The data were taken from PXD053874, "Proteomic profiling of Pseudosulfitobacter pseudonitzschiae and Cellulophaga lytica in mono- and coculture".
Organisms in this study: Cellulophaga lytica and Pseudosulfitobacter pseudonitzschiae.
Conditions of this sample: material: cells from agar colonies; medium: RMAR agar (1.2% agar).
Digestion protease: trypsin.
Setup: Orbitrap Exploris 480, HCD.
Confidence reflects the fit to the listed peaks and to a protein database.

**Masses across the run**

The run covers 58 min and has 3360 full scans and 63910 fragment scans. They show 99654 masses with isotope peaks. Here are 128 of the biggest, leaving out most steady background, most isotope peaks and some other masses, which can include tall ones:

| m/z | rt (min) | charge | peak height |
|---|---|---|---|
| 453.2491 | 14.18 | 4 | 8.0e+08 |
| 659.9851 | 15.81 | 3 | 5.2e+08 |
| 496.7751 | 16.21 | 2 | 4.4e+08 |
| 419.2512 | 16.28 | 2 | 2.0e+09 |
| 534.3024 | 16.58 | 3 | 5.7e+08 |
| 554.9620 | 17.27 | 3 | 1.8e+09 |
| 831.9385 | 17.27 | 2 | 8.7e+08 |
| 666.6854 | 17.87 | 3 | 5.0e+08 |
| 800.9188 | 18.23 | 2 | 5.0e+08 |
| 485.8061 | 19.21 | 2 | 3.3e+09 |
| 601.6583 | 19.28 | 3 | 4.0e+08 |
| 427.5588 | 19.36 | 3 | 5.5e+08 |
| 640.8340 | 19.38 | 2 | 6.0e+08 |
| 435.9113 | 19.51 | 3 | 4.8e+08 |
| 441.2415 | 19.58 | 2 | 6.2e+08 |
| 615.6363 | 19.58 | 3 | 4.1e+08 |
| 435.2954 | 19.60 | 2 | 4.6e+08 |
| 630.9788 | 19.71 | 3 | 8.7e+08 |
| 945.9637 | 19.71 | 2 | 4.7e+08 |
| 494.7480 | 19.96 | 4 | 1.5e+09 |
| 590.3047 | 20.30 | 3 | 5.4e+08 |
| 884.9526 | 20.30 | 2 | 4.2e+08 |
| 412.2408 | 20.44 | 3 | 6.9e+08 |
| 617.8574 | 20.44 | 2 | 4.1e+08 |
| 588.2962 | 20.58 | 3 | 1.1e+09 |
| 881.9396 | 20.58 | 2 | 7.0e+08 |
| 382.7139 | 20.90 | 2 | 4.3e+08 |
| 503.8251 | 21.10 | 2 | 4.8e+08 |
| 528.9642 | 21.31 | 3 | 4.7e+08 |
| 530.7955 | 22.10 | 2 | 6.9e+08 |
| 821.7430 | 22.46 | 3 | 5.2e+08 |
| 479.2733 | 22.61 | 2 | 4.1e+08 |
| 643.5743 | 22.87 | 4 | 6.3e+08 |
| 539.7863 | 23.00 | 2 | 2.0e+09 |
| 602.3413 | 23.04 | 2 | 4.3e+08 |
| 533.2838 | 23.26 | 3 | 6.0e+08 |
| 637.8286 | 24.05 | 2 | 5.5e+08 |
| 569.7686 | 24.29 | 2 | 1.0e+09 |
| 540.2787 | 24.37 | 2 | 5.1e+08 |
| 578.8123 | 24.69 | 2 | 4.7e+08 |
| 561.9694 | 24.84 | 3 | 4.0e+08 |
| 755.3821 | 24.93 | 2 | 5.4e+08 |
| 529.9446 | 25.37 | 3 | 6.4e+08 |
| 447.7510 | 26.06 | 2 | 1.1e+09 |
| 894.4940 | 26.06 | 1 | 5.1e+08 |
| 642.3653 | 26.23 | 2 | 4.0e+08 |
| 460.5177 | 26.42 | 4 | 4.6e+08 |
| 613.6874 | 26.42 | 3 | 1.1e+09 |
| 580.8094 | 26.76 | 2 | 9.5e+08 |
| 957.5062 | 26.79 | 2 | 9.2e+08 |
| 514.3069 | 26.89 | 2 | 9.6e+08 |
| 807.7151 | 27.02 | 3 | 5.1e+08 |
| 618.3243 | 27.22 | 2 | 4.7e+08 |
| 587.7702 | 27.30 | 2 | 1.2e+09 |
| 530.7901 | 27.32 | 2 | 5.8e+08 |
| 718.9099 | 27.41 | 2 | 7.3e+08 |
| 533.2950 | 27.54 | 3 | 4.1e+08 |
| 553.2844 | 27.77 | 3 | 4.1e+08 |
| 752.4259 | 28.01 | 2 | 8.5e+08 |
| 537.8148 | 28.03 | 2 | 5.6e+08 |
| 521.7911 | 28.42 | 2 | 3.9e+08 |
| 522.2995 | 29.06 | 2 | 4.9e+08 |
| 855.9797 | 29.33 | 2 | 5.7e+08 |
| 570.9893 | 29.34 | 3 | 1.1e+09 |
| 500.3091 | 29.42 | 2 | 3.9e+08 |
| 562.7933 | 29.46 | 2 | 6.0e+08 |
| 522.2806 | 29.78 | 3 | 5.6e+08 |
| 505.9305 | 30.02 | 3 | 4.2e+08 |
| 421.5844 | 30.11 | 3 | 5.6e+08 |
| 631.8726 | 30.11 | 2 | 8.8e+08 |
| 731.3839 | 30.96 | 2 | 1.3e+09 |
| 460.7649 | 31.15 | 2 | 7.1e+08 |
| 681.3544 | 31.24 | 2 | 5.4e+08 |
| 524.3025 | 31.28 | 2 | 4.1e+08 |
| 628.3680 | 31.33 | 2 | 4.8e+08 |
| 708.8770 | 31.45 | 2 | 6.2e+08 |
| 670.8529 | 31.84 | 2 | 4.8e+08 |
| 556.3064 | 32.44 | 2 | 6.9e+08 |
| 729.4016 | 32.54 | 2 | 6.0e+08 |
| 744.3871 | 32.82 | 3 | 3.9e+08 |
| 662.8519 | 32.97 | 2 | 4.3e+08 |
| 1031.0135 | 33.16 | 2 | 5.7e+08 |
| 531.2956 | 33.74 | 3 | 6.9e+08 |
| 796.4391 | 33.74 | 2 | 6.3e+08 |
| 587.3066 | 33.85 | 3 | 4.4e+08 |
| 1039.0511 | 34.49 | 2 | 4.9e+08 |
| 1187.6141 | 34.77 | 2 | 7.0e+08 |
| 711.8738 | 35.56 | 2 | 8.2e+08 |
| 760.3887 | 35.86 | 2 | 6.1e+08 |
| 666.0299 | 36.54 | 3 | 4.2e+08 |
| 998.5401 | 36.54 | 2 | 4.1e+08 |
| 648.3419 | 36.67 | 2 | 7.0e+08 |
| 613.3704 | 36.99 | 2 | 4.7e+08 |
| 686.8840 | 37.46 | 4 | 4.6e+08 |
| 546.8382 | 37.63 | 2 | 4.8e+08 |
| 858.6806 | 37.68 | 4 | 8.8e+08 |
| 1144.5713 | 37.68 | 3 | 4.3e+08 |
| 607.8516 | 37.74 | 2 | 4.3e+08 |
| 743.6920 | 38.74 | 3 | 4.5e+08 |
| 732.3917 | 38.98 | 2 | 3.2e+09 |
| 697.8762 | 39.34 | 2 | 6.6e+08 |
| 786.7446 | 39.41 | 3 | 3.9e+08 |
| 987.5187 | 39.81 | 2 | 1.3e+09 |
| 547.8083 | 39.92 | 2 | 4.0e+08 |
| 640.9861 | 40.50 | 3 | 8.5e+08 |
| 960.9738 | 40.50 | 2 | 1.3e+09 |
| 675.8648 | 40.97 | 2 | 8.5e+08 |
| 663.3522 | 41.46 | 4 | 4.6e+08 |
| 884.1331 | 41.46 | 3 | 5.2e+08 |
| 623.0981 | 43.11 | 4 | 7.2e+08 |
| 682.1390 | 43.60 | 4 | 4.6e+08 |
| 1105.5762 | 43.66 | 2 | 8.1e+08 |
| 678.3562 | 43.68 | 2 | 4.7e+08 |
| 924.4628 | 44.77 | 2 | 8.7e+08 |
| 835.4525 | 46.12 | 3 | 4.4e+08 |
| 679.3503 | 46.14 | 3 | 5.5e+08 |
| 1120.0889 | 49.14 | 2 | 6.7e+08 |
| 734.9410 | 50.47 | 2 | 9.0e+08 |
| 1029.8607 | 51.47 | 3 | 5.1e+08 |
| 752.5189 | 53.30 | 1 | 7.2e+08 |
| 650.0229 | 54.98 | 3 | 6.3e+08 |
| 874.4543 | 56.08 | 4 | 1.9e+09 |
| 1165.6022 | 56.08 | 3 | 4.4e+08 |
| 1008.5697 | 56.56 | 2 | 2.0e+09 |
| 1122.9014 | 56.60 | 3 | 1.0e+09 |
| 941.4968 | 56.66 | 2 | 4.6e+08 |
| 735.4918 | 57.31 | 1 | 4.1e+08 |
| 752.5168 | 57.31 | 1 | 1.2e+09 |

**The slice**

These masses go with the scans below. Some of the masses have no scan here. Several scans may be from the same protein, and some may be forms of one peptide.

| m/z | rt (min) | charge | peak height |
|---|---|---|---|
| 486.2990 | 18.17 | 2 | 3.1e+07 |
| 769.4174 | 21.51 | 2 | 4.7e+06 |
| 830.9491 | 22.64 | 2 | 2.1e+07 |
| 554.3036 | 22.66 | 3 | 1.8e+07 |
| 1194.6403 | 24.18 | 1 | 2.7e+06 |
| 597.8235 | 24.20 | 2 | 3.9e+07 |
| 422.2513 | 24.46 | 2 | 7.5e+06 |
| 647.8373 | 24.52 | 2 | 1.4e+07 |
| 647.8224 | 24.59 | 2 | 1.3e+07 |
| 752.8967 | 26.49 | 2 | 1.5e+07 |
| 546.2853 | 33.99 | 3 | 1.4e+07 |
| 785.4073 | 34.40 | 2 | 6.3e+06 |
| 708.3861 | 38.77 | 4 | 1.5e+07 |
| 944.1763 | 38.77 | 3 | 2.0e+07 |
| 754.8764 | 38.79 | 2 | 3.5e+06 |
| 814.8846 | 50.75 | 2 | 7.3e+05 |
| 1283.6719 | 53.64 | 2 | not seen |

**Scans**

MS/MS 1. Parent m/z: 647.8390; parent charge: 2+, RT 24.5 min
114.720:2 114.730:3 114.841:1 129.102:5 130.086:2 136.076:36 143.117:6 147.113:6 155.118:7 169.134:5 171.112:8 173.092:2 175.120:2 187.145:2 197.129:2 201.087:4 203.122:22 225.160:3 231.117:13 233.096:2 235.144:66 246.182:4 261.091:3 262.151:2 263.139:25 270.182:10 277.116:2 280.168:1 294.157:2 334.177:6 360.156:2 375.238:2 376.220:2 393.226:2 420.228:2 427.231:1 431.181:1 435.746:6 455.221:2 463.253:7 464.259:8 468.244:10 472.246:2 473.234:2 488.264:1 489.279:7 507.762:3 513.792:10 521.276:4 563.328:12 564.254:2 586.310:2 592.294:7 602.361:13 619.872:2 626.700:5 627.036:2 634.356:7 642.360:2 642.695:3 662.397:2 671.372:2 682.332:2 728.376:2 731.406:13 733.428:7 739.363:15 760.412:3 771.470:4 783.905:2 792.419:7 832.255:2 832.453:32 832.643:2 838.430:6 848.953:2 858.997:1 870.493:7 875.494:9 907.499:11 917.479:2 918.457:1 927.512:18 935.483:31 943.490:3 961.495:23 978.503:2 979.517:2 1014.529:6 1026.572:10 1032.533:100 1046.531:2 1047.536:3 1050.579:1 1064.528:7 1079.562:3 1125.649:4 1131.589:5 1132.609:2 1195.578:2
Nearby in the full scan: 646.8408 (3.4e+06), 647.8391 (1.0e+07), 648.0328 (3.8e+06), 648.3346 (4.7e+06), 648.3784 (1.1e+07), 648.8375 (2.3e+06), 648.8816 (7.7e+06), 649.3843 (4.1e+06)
Matched peaks:
  136.076 immonium Y
  143.117 int VA-28
  171.112 int VA
  173.092 int AE-28
  175.120 y1
  201.087 int AE
  235.144 a2
  262.151 y2
  263.139 b2
  334.177 b3
  375.238 y3
  431.181 int AETE
  489.279 y4
  507.762 y9-18^2
  602.361 y5
  731.406 y6
  832.453 y7
  943.490 y8-18
  961.495 y8
  1014.529 y9-18
  1032.533 y9
Best match: YVAETEINLSR
Estimated probability: 0.99
Likely co-fragmented peptide: VMEPVFESQTK, 2+, precursor 647.83. Ions: y1 147.113, b2 231.117, b3 360.156, y3 376.220, y4 463.253, y5 592.294, y6 739.363, y7 838.430, y8 935.483, y9 1064.528

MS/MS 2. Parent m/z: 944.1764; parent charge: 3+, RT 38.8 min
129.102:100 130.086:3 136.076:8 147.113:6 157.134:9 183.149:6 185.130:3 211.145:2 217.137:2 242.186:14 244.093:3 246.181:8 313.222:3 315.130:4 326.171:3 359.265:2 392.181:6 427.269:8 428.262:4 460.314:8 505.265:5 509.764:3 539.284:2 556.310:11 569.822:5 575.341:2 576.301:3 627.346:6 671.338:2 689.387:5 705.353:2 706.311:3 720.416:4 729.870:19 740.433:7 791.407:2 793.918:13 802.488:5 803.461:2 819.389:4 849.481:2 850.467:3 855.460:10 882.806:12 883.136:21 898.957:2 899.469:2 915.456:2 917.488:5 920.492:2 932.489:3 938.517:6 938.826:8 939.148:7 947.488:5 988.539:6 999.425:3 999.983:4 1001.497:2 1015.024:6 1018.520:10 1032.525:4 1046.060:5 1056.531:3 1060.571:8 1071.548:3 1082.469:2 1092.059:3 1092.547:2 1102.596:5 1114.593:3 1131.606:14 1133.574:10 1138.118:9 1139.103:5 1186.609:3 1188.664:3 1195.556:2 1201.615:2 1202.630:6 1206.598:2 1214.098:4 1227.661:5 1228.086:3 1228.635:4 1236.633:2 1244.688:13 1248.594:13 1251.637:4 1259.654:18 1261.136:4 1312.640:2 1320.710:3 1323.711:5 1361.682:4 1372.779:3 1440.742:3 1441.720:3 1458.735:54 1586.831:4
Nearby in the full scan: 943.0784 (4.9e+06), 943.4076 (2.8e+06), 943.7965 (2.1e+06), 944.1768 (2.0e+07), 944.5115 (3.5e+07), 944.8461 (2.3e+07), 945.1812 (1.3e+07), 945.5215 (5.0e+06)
Matched peaks:
  129.102 y1-18
  130.086 y1-17
  136.076 immonium Y
  147.113 y1
  157.134 a2
  183.149 int PI-28
  185.130 b2
  211.145 int PI
  242.186 int LK
  244.093 int NE
  246.181 y2
  313.222 b3
  315.130 int NEA
  326.171 int PID
  359.265 y3
  392.181 int IDY
  427.269 b4
  460.314 y4
  505.265 int IDYL
  509.764 b9^2
  539.284 b5-17
  556.310 b5
  575.341 y5
  627.346 b6
  689.387 y6
  729.870 y13^2
  740.433 b7
  793.918 y14^2
  849.481 b15^2
  850.467 y15^2
  855.460 b8
  882.806 y23^3
  883.136 y23^3+i
  917.488 y8
  920.492 y24^3
  988.539 y17^2
  1001.497 b9-17
  1015.024 b18^2
  1018.520 b9
  1032.525 y9
  1046.060 y18^2
  1102.596 y19^2
  1114.593 b10-17
  1131.606 b10
  1133.574 y10
  1138.118 y20^2
  1202.630 y21^2
  1227.661 b11-17
  1236.633 b22^2
  1244.688 b11
  1248.594 y11
  1259.654 y22^2
  1323.711 y23^2
  1361.682 y12
  1372.779 b12
  1440.742 y13-18
  1441.720 y13-17
  1458.735 y13
  1586.831 y14
Best match: ALKNEAIDYLLKPIDTDDLNDTIVK
Estimated probability: 0.99

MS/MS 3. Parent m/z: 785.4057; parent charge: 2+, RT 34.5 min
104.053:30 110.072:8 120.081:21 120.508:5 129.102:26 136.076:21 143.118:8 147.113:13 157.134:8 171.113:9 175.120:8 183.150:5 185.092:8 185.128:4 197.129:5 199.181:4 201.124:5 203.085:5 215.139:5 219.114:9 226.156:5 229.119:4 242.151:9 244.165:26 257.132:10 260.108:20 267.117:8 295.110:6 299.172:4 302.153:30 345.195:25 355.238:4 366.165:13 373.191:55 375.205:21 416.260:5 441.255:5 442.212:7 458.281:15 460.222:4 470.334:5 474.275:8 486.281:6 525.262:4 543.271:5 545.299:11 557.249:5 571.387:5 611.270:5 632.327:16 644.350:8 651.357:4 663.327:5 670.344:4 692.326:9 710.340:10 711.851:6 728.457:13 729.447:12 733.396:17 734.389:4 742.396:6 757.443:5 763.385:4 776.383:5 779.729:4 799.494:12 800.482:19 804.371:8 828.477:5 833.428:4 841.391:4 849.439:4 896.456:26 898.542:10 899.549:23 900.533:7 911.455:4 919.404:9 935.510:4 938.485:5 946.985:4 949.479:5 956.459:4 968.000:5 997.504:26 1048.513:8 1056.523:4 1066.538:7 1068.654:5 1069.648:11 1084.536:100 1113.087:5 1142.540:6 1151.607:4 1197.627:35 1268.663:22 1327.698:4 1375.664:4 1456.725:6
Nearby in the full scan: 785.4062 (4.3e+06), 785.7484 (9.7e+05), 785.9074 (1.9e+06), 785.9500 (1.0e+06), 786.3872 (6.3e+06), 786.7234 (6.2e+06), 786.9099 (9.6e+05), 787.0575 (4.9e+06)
Matched peaks:
  104.053 immonium M
  129.102 y1-18
  136.076 immonium Y
  143.118 a2
  147.113 y1
  157.134 int AI-28
  171.113 b2
  185.128 int AI
  201.124 int IS
  203.085 int MA
  226.156 y2-18
  244.165 y2
  260.108 int GMA
  302.153 b3
  345.195 a4
  366.165 int TYT
  373.191 b4
  375.205 y3
  458.281 a5
  474.275 y4
  486.281 b5
  733.396 y7
  896.456 y8
  997.504 y9
  1084.536 y10
  1197.627 y11
  1268.663 y12
  1456.725 y14
Best match: IGMAISTYTSAVMPK
Estimated probability: 0.99

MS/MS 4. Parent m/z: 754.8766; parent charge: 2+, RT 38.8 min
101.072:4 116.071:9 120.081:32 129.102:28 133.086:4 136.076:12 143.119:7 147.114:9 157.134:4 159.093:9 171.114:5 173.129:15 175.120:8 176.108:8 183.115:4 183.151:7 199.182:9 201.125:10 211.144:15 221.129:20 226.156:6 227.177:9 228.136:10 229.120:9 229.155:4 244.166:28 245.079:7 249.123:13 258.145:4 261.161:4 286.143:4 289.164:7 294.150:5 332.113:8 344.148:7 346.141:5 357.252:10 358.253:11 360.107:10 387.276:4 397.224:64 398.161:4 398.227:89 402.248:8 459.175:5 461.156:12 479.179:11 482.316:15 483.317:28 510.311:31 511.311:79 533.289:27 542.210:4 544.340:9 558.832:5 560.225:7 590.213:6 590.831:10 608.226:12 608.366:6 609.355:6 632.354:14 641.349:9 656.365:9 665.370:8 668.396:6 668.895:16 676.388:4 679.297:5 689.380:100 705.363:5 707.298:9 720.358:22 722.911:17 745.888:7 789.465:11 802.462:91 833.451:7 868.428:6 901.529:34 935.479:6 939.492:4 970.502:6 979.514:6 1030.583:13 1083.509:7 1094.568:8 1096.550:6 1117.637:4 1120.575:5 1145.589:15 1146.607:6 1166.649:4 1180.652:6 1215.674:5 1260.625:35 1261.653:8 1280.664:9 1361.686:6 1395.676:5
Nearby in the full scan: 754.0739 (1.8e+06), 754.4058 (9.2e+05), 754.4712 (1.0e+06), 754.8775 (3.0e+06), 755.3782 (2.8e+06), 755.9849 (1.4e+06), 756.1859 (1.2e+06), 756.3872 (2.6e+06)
Matched peaks:
  120.081 immonium F
  175.120 y1
  221.129 a2
  249.123 b2
  289.164 y2
  332.113 int TDD
  344.148 int DEV
  346.141 b3-18
  360.107 int DDE
  402.248 y3
  459.175 int DDEV
  461.156 int TDDE
  479.179 b4
  533.289 y4
  590.213 b5-18
  608.226 b5
  632.354 y5
  679.297 a6
  689.380 y6
  707.298 b6
  802.462 y7
  901.529 y8
  1030.583 y9
  1145.589 y10
  1260.625 y11
  1361.686 y12
Best match: FTDDEVIGVMLNR
Estimated probability: 0.99

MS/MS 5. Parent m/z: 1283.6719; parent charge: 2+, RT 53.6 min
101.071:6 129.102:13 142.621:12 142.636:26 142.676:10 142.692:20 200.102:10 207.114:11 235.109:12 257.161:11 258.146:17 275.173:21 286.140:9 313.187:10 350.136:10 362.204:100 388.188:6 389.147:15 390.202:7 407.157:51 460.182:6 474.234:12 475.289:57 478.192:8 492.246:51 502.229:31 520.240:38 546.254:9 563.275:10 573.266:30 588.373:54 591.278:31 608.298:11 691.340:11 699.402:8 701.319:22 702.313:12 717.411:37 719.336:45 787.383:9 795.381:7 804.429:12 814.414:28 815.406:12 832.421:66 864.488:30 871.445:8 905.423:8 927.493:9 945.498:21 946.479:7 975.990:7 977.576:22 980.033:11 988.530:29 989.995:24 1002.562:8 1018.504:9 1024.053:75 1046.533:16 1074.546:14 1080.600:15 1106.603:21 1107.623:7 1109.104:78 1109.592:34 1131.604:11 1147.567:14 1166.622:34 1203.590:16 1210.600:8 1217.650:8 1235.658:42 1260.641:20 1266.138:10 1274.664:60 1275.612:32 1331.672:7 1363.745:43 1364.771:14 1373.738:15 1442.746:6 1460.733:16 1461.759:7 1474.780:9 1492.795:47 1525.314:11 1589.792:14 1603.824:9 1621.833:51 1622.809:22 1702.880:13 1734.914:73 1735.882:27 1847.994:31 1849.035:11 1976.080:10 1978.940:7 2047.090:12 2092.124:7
Matched peaks:
  101.071 immonium Q
  129.102 y1-18
  200.102 int AQ
  207.114 a2
  235.109 b2
  257.161 y2-18
  258.146 y2-17
  275.173 y2
  286.140 int DGI
  313.187 int IAQ
  350.136 b3
  362.204 y3
  389.147 b4-18
  390.202 int ELF
  407.157 b4
  475.289 y4
  492.246 a5
  502.229 b5-18
  520.240 b5
  573.266 b6-18
  588.373 y5
  591.278 b6
  691.340 a7
  699.402 y6-18
  701.319 b7-18
  702.313 b7-17
  717.411 y6
  719.336 b7
  795.381 b14^2
  804.429 a8
  814.414 b8-18
  815.406 b8-17
  832.421 b8
  864.488 y7
  927.493 b9-18
  945.498 b9
  977.576 y8
  980.033 y16-17^2
  988.530 y16^2
  989.995 b17^2
  1024.053 y17^2
  1046.533 b18^2
  1074.546 b10
  1080.600 y18^2
  1106.603 y9
  1109.104 y19^2
  1166.622 y20^2
  1203.590 b11
  1210.600 b21^2
  1217.650 y10-18
  1235.658 y10
  1274.664 precursor-18^2
  1331.672 b12
  1363.745 y11
  1460.733 b13
  1474.780 y12-18
  1492.795 y12
  1589.792 b14
  1603.824 y13-18
  1621.833 y13
  1702.880 b15
  1734.914 y14
  1847.994 y15
  1976.080 y16
  1978.940 b17
  2047.090 y17
Best match: SFDGIAQILEEKEELFELLSQK
Estimated probability: 0.99

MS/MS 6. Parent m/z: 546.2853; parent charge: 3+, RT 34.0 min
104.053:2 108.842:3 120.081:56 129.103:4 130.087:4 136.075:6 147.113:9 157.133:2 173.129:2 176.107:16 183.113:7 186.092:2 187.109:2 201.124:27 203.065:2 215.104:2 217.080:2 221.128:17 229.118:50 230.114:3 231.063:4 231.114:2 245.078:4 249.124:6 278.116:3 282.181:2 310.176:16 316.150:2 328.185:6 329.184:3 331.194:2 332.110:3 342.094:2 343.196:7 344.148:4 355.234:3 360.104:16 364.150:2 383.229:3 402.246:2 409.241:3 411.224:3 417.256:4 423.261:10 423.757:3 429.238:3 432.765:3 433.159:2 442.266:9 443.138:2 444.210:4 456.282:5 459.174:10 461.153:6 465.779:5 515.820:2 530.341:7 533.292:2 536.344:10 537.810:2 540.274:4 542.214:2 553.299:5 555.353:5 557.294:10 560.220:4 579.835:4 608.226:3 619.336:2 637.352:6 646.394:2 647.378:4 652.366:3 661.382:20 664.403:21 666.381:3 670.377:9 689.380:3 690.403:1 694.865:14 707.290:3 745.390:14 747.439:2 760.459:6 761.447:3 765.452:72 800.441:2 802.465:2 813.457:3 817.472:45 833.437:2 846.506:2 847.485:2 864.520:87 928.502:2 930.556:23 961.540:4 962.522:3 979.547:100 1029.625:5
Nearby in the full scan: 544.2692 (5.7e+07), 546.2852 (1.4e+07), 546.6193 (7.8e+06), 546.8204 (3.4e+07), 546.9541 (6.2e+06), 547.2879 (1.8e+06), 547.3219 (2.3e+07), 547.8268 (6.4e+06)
Against scan 4, the neutral mass is about 128.10 Da heavier. Recurring here: that scan's b2, b5 and b6. Moved by the same mass: scan 4's y2 to 417.256 (y3 here), y3 to 530.341 (y4 here), y4 to 661.382 (y5 here), y5 to 760.459 (y6 here), y6 to 817.472 (y7 here).
Matched peaks:
  104.053 immonium M
  120.081 immonium F
  129.103 y1-18
  130.087 y1-17
  147.113 y1
  221.128 a2
  231.114 b2-18
  249.124 b2
  331.194 y5^2
  332.110 int TDD
  342.094 int DDE-18
  344.148 int DEV
  360.104 int DDE
  364.150 b3
  409.241 y7^2
  417.256 y3
  459.174 int DDEV
  461.153 int TDDE
  465.779 y8^2
  530.341 y4
  579.835 y10^2
  608.226 b5
  637.352 y11^2
  661.382 y5
  694.865 y12^2
  707.290 b6
  745.390 y13^2
  760.459 y6
  800.441 y7-17
  817.472 y7
  930.556 y8
  1029.625 y9
Best match: FTDDEVIGVMLNRK
Estimated probability: 0.99

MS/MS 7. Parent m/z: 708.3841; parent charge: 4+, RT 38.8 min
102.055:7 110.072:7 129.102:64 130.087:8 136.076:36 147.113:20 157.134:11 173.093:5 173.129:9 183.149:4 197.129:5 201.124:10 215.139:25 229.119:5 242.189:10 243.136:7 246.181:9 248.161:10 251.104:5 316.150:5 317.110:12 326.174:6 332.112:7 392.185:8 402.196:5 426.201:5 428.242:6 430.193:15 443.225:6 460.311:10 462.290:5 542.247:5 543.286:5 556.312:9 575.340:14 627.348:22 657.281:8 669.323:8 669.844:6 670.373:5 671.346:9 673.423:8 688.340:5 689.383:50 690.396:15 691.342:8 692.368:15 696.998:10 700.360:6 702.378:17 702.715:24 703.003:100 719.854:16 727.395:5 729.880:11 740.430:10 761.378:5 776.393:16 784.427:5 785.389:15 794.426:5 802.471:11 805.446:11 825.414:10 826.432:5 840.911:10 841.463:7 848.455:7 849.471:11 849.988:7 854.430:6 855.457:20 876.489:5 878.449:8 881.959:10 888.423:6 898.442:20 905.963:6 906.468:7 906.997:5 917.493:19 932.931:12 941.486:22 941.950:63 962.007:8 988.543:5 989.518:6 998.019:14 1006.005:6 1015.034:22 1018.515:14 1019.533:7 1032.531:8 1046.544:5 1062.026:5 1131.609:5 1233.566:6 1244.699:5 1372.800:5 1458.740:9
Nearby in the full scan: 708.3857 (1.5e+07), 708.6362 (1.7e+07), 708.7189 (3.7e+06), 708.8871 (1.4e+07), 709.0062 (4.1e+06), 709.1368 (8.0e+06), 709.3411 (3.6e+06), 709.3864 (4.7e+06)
Same neutral mass as scan 2, at another charge and at about the same time. Recurring here: scan 2's y4, y5, y6, y8, y9, y13, y13^2 and y17^2.
Matched peaks:
  102.055 immonium E
  129.102 y1-18
  130.087 y1-17
  136.076 immonium Y
  147.113 y1
  157.134 a2
  246.181 y2
  326.174 int PID
  332.112 int DTD
  392.185 int IDY
  443.225 int KNEA
  460.311 y4
  542.247 int PIDTD
  556.312 b5
  575.340 y5
  627.348 b6
  689.383 y6
  729.880 y13^2
  740.430 b7
  785.389 y14-17^2
  802.471 y7
  841.463 y15-18^2
  849.471 b15^2
  855.457 b8
  906.997 y16^2
  917.493 y8
  988.543 y17^2
  1006.005 b18-18^2
  1015.034 b18^2
  1018.515 b9
  1032.531 y9
  1131.609 b10
  1244.699 b11
  1372.800 b12
  1458.740 y13
Best match: ALKNEAIDYLLKPIDTDDLNDTIVK
Estimated probability: 0.99

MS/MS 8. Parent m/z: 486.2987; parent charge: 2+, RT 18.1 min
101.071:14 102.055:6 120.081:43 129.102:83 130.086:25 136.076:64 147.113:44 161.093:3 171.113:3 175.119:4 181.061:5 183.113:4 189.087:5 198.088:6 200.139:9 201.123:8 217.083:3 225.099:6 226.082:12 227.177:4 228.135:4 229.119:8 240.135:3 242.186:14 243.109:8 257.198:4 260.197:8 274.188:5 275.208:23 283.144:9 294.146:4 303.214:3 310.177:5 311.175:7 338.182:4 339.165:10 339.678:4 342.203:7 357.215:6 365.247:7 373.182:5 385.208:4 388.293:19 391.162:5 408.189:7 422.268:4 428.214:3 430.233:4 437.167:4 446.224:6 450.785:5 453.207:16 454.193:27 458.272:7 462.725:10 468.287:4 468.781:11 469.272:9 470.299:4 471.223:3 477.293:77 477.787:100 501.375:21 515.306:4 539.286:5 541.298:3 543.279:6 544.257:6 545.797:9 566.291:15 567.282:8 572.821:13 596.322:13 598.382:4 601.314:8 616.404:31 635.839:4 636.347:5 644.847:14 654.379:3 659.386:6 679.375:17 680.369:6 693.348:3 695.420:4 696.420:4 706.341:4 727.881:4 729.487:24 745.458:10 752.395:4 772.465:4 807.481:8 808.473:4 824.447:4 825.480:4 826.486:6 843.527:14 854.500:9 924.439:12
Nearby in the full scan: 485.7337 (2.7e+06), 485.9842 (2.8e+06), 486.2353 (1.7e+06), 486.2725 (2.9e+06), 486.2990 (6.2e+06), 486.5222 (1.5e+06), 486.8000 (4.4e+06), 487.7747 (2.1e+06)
Matched peaks:
  101.071 a1
  129.102 y1-18
  130.086 y1-17
  147.113 y1
  200.139 int NL-28
  201.123 int LD-28
  225.099 b2-18
  226.082 b2-17
  227.177 int IL
  228.135 int NL
  229.119 int LD
  242.186 int LK
  243.109 b2
  257.198 y2-18
  275.208 y2
  338.182 b3-18
  339.165 b3-17
  342.203 int LDI
  365.247 y6^2
  388.293 y3
  422.268 y7^2
  453.207 b4-18
  454.193 b4-17
  470.299 int DILK
  471.223 b4
  477.293 precursor-18^2
  477.787 precursor-17^2
  501.375 y4
  566.291 b5-18
  567.282 b5-17
  616.404 y5
  679.375 b6-18
  729.487 y6
  807.481 b7-18
  825.480 b7
  843.527 y7
Best match: QNLDILKK
Estimated probability: 0.99

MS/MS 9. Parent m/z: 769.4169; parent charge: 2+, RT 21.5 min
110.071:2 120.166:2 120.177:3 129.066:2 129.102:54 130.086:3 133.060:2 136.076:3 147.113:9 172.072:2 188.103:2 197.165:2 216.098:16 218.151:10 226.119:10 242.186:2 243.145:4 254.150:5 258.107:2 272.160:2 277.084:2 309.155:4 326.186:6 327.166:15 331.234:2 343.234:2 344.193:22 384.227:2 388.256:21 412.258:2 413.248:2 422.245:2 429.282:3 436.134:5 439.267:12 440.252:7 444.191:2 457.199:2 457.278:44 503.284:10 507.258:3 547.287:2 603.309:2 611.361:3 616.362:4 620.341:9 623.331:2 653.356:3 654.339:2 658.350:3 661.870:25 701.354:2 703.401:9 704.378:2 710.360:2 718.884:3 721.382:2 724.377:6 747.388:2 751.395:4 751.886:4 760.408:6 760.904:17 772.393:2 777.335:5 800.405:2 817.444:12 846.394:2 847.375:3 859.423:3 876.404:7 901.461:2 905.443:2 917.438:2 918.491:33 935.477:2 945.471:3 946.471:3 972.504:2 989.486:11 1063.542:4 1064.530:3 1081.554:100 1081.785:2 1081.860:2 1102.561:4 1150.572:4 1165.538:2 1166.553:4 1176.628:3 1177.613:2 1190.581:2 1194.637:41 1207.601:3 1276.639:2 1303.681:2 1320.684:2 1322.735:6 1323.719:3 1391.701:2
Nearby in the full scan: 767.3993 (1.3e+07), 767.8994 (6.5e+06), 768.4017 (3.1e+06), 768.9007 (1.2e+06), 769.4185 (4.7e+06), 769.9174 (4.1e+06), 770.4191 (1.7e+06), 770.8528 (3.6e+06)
Matched peaks:
  129.102 y1-18
  130.086 y1-17
  136.076 immonium Y
  147.113 y1
  188.103 a2
  216.098 b2
  218.151 y2
  242.186 int KI
  243.145 int NK
  326.186 b3-18
  327.166 b3-17
  331.234 y3
  344.193 b3
  388.256 y4
  429.282 a4
  439.267 b4-18
  440.252 b4-17
  457.278 b4
  503.284 y5
  603.309 b5-17
  616.362 y6
  620.341 b5
  653.356 y12-17^2
  661.870 y12^2
  703.401 y7
  718.884 y13^2
  721.382 b6
  760.408 precursor-18^2
  760.904 precursor-17^2
  817.444 y8
  901.461 y9-17
  905.443 b8-17
  918.491 y9
  1063.542 y10-18
  1064.530 y10-17
  1081.554 y10
  1150.572 b10
  1176.628 y11-18
  1177.613 y11-17
  1190.581 b11-17
  1194.637 y11
  1207.601 b11
  1320.684 b12
  1322.735 y12
Best match: TNKIYTNSIDGLAK
Estimated probability: 0.99

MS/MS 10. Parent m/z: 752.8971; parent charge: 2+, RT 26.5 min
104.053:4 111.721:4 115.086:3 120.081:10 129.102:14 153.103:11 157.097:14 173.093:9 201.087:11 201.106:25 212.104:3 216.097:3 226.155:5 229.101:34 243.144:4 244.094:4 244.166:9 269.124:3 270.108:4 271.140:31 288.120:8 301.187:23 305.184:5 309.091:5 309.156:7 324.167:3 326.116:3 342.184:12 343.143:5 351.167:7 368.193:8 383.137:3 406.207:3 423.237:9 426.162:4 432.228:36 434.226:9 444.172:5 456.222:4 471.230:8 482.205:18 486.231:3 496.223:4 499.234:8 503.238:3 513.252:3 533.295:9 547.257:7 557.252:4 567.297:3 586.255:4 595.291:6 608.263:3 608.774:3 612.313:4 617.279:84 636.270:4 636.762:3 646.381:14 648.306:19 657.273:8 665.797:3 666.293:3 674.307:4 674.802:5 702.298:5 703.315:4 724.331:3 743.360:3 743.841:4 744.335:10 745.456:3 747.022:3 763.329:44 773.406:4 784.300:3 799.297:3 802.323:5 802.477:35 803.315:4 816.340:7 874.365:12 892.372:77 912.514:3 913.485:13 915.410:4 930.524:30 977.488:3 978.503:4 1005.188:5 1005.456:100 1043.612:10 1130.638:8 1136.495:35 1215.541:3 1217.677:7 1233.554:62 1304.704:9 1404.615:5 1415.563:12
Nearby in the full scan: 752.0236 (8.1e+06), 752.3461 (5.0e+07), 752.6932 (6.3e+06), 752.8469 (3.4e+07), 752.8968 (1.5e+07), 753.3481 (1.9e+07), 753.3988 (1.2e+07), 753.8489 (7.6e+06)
Matched peaks:
  129.102 y1-18
  173.093 a2
  201.087 b2
  270.108 b3-18
  288.120 b3
  305.184 y3
  434.226 y4
  444.172 b5-18
  533.295 y5
  557.252 b6-18
  646.381 y6
  703.315 b7
  745.456 y7
  802.477 y8
  912.514 y9-18
  913.485 y9-17
  930.524 y9
  1043.612 y10
  1130.638 y11
  1217.677 y12
  1304.704 y13
Best match: AESSSIQGVIVESAK
Estimated probability: 0.99
Likely co-fragmented peptide: VGNPMLEDTDMGPK, 2+, precursor 752.35. Ions: b2 157.097, y2 244.166, b3 271.140, y3 301.187, b4 368.193, y4 432.228, b5 499.234, y5 547.257, y6 648.306, y7 763.329, y8 892.372, y9 1005.456, y10 1136.495, y11 1233.554, y13 1404.615

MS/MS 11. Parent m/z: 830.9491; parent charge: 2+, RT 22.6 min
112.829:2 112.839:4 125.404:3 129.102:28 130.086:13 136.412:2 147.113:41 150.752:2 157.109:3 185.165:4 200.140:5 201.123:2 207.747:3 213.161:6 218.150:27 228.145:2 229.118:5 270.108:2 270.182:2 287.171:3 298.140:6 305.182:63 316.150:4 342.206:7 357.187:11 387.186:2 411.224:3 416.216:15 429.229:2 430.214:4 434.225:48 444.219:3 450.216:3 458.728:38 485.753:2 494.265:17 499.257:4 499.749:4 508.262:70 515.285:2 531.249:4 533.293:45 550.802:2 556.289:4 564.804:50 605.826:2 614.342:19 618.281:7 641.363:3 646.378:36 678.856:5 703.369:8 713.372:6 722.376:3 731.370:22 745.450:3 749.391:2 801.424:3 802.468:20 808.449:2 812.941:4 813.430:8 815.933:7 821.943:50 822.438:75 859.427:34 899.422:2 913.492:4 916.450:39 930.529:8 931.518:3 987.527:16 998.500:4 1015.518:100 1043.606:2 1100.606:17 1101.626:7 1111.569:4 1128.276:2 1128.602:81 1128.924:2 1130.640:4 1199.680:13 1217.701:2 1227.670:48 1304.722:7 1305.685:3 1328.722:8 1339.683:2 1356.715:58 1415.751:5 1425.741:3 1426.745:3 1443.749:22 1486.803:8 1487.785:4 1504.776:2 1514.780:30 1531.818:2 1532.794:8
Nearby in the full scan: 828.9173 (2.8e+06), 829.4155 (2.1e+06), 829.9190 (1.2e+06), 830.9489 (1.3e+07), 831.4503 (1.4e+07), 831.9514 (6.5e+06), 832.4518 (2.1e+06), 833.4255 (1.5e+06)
Against scan 10, the neutral mass is about 156.10 Da heavier. The peaks in common include scan 10's y4, y5, y6, y7, y8, y9, y10 and y11. Moved by the same mass: that scan's b2 to 357.187 (b3 here), b3 to 444.219 (b4 here), b7 to 859.427 (b8 here).
Matched peaks:
  129.102 y1-18
  130.086 y1-17
  147.113 y1
  185.165 int VI-28
  200.140 y2-18
  201.123 y2-17
  213.161 int VI
  218.150 y2
  228.145 b2
  229.118 int VE
  270.182 int GVI
  287.171 y3-18
  298.140 int VES-18
  305.182 y3
  316.150 int VES
  342.206 int IVE
  357.187 b3
  387.186 int VESA
  416.216 y4-18
  430.214 b8^2
  434.225 y4
  444.219 b4
  450.216 b9-17^2
  458.728 b9^2
  499.257 b10-18^2
  499.749 b10-17^2
  508.262 b10^2
  515.285 y5-18
  531.249 b5
  533.293 y5
  556.289 b11-17^2
  564.804 b11^2
  605.826 b12-17^2
  614.342 b12^2
  618.281 b6
  646.378 y6
  678.856 b13^2
  703.369 a7
  722.376 b14^2
  731.370 b7
  745.450 y7
  802.468 y8
  821.943 precursor-18^2
  822.438 precursor-17^2
  859.427 b8
  899.422 b9-17
  913.492 y9-17
  916.450 b9
  930.529 y9
  987.527 a10
  998.500 b10-17
  1015.518 b10
  1043.606 y10
  1100.606 a11
  1111.569 b11-17
  1128.602 b11
  1130.640 y11
  1199.680 a12
  1227.670 b12
  1328.722 a13
  1339.683 b13-17
  1356.715 b13
  1415.751 y14-18
  1425.741 b14-18
  1426.745 b14-18+i
  1443.749 b14
  1504.776 y15
  1514.780 b15
Best match: RAESSSIQGVIVESAK
Estimated probability: 0.99

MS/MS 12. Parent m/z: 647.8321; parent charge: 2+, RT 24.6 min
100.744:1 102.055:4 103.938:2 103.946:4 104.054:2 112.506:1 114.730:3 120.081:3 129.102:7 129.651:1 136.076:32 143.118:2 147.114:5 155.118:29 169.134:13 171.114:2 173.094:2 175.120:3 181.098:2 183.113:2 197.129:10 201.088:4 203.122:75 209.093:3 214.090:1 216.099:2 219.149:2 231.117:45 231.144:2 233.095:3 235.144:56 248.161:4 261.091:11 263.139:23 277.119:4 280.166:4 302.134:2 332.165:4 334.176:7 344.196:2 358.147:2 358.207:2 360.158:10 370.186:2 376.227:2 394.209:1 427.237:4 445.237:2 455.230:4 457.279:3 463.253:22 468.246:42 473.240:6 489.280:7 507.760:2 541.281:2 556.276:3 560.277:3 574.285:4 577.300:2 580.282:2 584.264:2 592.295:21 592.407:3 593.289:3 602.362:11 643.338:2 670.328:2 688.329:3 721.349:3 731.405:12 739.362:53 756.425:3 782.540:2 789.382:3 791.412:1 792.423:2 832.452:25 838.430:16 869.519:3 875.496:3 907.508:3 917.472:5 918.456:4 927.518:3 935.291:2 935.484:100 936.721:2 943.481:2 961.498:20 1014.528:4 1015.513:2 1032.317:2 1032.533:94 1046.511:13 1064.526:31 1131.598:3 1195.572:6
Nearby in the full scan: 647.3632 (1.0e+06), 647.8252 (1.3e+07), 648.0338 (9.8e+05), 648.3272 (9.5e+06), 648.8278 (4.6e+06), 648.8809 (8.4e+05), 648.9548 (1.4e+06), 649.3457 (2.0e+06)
Same precursor as scan 1 and at about the same time. The peaks in common include scan 1's b3, y1, y4, y5, y6, y7, y8 and y9.
Matched peaks:
  102.055 immonium E
  136.076 immonium Y
  175.120 y1
  235.144 a2
  263.139 b2
  302.134 int AET
  334.176 b3
  358.207 y3-17
  489.280 y4
  507.760 y9-18^2
  602.362 y5
  731.405 y6
  832.452 y7
  943.481 y8-18
  961.498 y8
  1014.528 y9-18
  1015.513 b9-18
  1032.533 y9
  1131.598 y10
Best match: YVAETEINLSR
Estimated probability: 0.90
Likely co-fragmented peptide: VMEPVFESQTK, 2+, precursor 647.83. Ions: y1 147.114, b2 231.117, y2 248.161, b3 360.158, y4 463.253, y5 592.295, y6 739.362, y7 838.430, y8 935.484, y9 1064.526, y10 1195.572

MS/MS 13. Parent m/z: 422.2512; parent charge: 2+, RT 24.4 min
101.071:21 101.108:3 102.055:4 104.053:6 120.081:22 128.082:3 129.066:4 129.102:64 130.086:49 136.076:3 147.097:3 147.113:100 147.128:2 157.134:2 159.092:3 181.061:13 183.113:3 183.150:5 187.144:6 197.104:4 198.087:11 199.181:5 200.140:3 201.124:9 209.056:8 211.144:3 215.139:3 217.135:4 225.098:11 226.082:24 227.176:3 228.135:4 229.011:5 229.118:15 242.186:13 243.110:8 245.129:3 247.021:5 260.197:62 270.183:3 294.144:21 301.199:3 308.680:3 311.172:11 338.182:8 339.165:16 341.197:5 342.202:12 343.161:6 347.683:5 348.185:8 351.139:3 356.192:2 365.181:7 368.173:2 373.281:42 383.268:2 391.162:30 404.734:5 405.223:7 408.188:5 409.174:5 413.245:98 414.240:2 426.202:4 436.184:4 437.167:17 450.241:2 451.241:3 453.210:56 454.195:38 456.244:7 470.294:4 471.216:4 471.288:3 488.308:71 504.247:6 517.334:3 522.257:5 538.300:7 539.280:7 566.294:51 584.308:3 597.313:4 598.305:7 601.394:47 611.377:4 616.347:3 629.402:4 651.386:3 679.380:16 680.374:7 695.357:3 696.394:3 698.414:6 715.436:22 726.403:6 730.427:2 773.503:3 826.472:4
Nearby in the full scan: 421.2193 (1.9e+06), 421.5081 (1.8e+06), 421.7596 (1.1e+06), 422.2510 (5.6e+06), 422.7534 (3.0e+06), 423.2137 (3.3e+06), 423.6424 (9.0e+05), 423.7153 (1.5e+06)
Against scan 8, this peptide measures about 128.10 Da lighter. The peaks in common include scan 8's b2, b4 and y1. Moved by the same mass, divided by the ion's charge: that scan's y3 to 260.197 (y2 here), y4 to 373.281 (y3 here), y5 to 488.308 (y4 here), y6 to 601.394 (y5 here), y6^2 to 301.199 (y5^2 here).
Matched peaks:
  101.071 a1
  101.108 immonium K
  129.102 y1-18
  130.086 y1-17
  147.113 y1
  199.181 int IL-28
  200.140 int NL-28
  201.124 int LD-28
  225.098 b2-18
  226.082 b2-17
  227.176 int IL
  228.135 int NL
  229.118 int LD
  242.186 y2-18
  243.110 b2
  260.197 y2
  301.199 y5^2
  338.182 b3-18
  339.165 b3-17
  342.202 int LDI
  343.161 int NLD
  356.192 b3
  373.281 y3
  413.245 precursor-18^2
  453.210 b4-18
  454.195 b4-17
  456.244 int NLDI
  470.294 y4-18
  471.216 b4
  488.308 y4
  566.294 b5-18
  584.308 b5
  601.394 y5
  679.380 b6-18
  698.414 y6-17
  715.436 y6
Best match: QNLDILK
Estimated probability: 0.99

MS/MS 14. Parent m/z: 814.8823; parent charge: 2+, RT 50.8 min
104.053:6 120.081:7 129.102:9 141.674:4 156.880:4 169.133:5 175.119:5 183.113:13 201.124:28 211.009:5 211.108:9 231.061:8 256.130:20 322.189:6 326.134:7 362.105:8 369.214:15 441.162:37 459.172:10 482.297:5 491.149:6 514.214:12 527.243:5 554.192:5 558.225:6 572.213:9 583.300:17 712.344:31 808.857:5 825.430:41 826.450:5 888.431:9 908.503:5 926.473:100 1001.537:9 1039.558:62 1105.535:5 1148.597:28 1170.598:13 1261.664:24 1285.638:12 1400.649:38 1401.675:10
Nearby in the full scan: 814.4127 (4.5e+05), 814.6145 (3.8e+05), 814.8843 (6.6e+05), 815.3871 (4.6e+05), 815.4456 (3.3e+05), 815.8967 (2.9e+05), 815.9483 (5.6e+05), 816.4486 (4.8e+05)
Matched peaks:
  104.053 immonium M
  120.081 immonium F
  175.119 y1
  201.124 a2
  211.108 b2-18
  231.061 int DD
  322.189 y2
  326.134 b3-18
  362.105 int DDM
  441.162 b4-18
  459.172 b4
  583.300 y4
  712.344 y5
  825.430 y6
  926.473 y7
  1039.558 y8
  1170.598 y9
  1400.649 y11
Best match: EVDDMLTLENFFR
Estimated probability: 0.90
Likely co-fragmented peptide: SPAIIFIDEIDAIGR, 2+, precursor 815.45. Ions: b3 256.130, b4 369.214, b5 482.297, y10 1148.597

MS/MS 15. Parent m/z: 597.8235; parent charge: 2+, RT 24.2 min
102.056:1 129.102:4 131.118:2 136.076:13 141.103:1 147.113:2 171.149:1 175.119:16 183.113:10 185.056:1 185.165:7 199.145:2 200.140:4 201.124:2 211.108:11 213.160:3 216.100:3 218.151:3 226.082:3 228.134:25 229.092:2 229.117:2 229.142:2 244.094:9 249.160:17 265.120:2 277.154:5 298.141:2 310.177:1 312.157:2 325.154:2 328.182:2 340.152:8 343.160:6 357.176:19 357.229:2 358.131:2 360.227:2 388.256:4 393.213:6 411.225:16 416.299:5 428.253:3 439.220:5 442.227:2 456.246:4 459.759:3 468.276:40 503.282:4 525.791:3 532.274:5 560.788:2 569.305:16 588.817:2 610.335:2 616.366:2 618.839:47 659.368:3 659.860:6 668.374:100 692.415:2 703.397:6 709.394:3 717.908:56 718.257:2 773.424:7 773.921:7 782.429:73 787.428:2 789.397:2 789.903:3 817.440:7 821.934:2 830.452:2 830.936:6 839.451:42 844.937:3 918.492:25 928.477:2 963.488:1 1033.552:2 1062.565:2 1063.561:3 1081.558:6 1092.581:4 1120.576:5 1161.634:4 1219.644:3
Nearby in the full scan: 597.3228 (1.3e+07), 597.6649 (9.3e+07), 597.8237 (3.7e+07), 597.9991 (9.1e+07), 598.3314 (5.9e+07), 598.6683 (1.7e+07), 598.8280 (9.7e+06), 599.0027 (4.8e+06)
Against scan 9, the neutral mass is about 343.19 Da lighter. Shared peaks include scan 9's y2, y4, y5, y6, y7, y8, y9 and y10. Moved by the same mass: scan 9's b5 to 277.154 (b2 here).
Matched peaks:
  129.102 y1-18
  136.076 immonium Y
  147.113 y1
  200.140 y2-18
  201.124 y2-17
  218.151 y2
  249.160 a2
  277.154 b2
  388.256 y4
  503.282 y5
  532.274 y10-18^2
  588.817 precursor-18^2
  616.366 y6
  703.397 y7
  817.440 y8
  918.492 y9
  1081.558 y10
Best match: IYTNSIDGLAK
Estimated probability: 0.90

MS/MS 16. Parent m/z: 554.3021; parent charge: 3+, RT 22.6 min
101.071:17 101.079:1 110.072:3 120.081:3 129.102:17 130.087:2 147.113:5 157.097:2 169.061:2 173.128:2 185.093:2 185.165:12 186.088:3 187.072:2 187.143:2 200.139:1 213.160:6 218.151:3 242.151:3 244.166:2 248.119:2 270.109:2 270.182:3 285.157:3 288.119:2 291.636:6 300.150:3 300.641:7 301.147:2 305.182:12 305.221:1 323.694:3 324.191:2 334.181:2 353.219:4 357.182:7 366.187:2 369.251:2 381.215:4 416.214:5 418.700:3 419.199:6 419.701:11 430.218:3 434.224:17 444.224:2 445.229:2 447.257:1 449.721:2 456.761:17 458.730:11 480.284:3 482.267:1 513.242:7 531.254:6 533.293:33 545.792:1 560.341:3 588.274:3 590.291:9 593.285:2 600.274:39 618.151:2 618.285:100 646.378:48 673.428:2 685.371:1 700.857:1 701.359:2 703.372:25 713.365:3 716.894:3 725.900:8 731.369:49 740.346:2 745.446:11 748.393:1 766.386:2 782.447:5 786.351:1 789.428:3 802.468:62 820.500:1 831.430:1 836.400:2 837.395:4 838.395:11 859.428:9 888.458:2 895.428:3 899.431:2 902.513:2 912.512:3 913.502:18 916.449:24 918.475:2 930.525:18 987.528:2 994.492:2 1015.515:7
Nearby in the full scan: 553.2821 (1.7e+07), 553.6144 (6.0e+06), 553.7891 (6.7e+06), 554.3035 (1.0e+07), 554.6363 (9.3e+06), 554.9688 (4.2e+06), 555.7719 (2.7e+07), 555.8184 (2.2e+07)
The same neutral mass as scan 11, in a different charge state and at about the same time. Recurring here: scan 11's y2, y3, y4, y5, y6, y7, y8 and y9.
Matched peaks:
  101.071 immonium Q
  129.102 y1-18
  130.087 y1-17
  147.113 y1
  157.097 int GV
  185.165 int VI-28
  186.088 int QG
  200.139 y2-18
  213.160 int VI
  218.151 y2
  242.151 int IQ
  270.109 int AES-18
  270.182 int GVI
  285.157 int QGV
  288.119 int AES
  300.641 b6-18^2
  305.182 y3
  323.694 y6^2
  366.187 b7^2
  369.251 int GVIV
  416.214 y4-18
  430.218 b8^2
  434.224 y4
  444.224 b4
  449.721 b9-18^2
  456.761 y9-18^2
  458.730 b9^2
  513.242 b5-18
  531.254 b5
  533.293 y5
  590.291 a6
  600.274 b6-18
  618.285 b6
  646.378 y6
  703.372 a7
  713.365 b7-18
  731.369 b7
  745.446 y7
  802.468 y8
  831.430 a8
  859.428 b8
  888.458 a9
  899.431 b9-17
  912.512 y9-18
  913.502 y9-17
  916.449 b9
  930.525 y9
  987.528 a10
  1015.515 b10
Best match: RAESSSIQGVIVESAK
Estimated probability: 0.99

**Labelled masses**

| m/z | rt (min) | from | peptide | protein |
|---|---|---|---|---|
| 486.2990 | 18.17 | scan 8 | QNLDILKK | Phosphate transporter (F0RAS1) |
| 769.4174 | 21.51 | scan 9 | TNKIYTNSIDGLAK | Phosphate transporter (F0RAS1) |
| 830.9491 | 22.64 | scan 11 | RAESSSIQGVIVESAK | Phosphate transporter (F0RAS1) |
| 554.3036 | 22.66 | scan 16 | RAESSSIQGVIVESAK | Phosphate transporter (F0RAS1) |
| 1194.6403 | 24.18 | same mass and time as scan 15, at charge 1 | IYTNSIDGLAK | Phosphate transporter (F0RAS1) |
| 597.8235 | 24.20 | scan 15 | IYTNSIDGLAK | Phosphate transporter (F0RAS1) |
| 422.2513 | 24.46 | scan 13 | QNLDILK | Phosphate transporter (F0RAS1) |
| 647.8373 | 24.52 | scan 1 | YVAETEINLSR | Phosphate transporter (F0RAS1) |
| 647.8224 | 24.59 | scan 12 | YVAETEINLSR | Phosphate transporter (F0RAS1) |
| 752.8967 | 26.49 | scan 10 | AESSSIQGVIVESAK | Phosphate transporter (F0RAS1) |
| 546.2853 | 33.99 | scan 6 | FTDDEVIGVMLNRK | DinB-like domain-containing protein (F0REW5) |
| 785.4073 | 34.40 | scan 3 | IGMAISTYTSAVMPK | Phosphate transporter (F0RAS1) |
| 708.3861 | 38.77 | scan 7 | ALKNEAIDYLLKPIDTDDLNDTIVK | Two component transcriptional regulator, LytTR family (F0RAU1) |
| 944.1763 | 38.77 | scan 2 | ALKNEAIDYLLKPIDTDDLNDTIVK | Two component transcriptional regulator, LytTR family (F0RAU1) |
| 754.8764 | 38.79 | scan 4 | FTDDEVIGVMLNR | DinB-like domain-containing protein (F0REW5) |
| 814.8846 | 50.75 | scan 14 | EVDDMLTLENFFR | Two component transcriptional regulator, LytTR family (F0RAU1) |
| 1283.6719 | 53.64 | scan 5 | SFDGIAQILEEKEELFELLSQK | Phosphate transporter (F0RAS1) |

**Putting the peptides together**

- Scans 1, 3, 5, 8, 9, 10, 11, 12, 13, 15 and 16: 9 peptides of Phosphate transporter (Celly_1653, F0RAS1). These scans cover residues 346-356, 376-390, 542-557, 566-587 and 686-707 of its 763 residues.
- Scans 2, 7 and 14: 2 peptides of Two component transcriptional regulator, LytTR family (Celly_1673, F0RAU1). These scans cover residues 90-114 and 188-200 of its 244 residues.
- Scans 4 and 6: 2 peptides of DinB-like domain-containing protein (Celly_1091, F0REW5). These scans cover residues 101-114 of its 201 residues.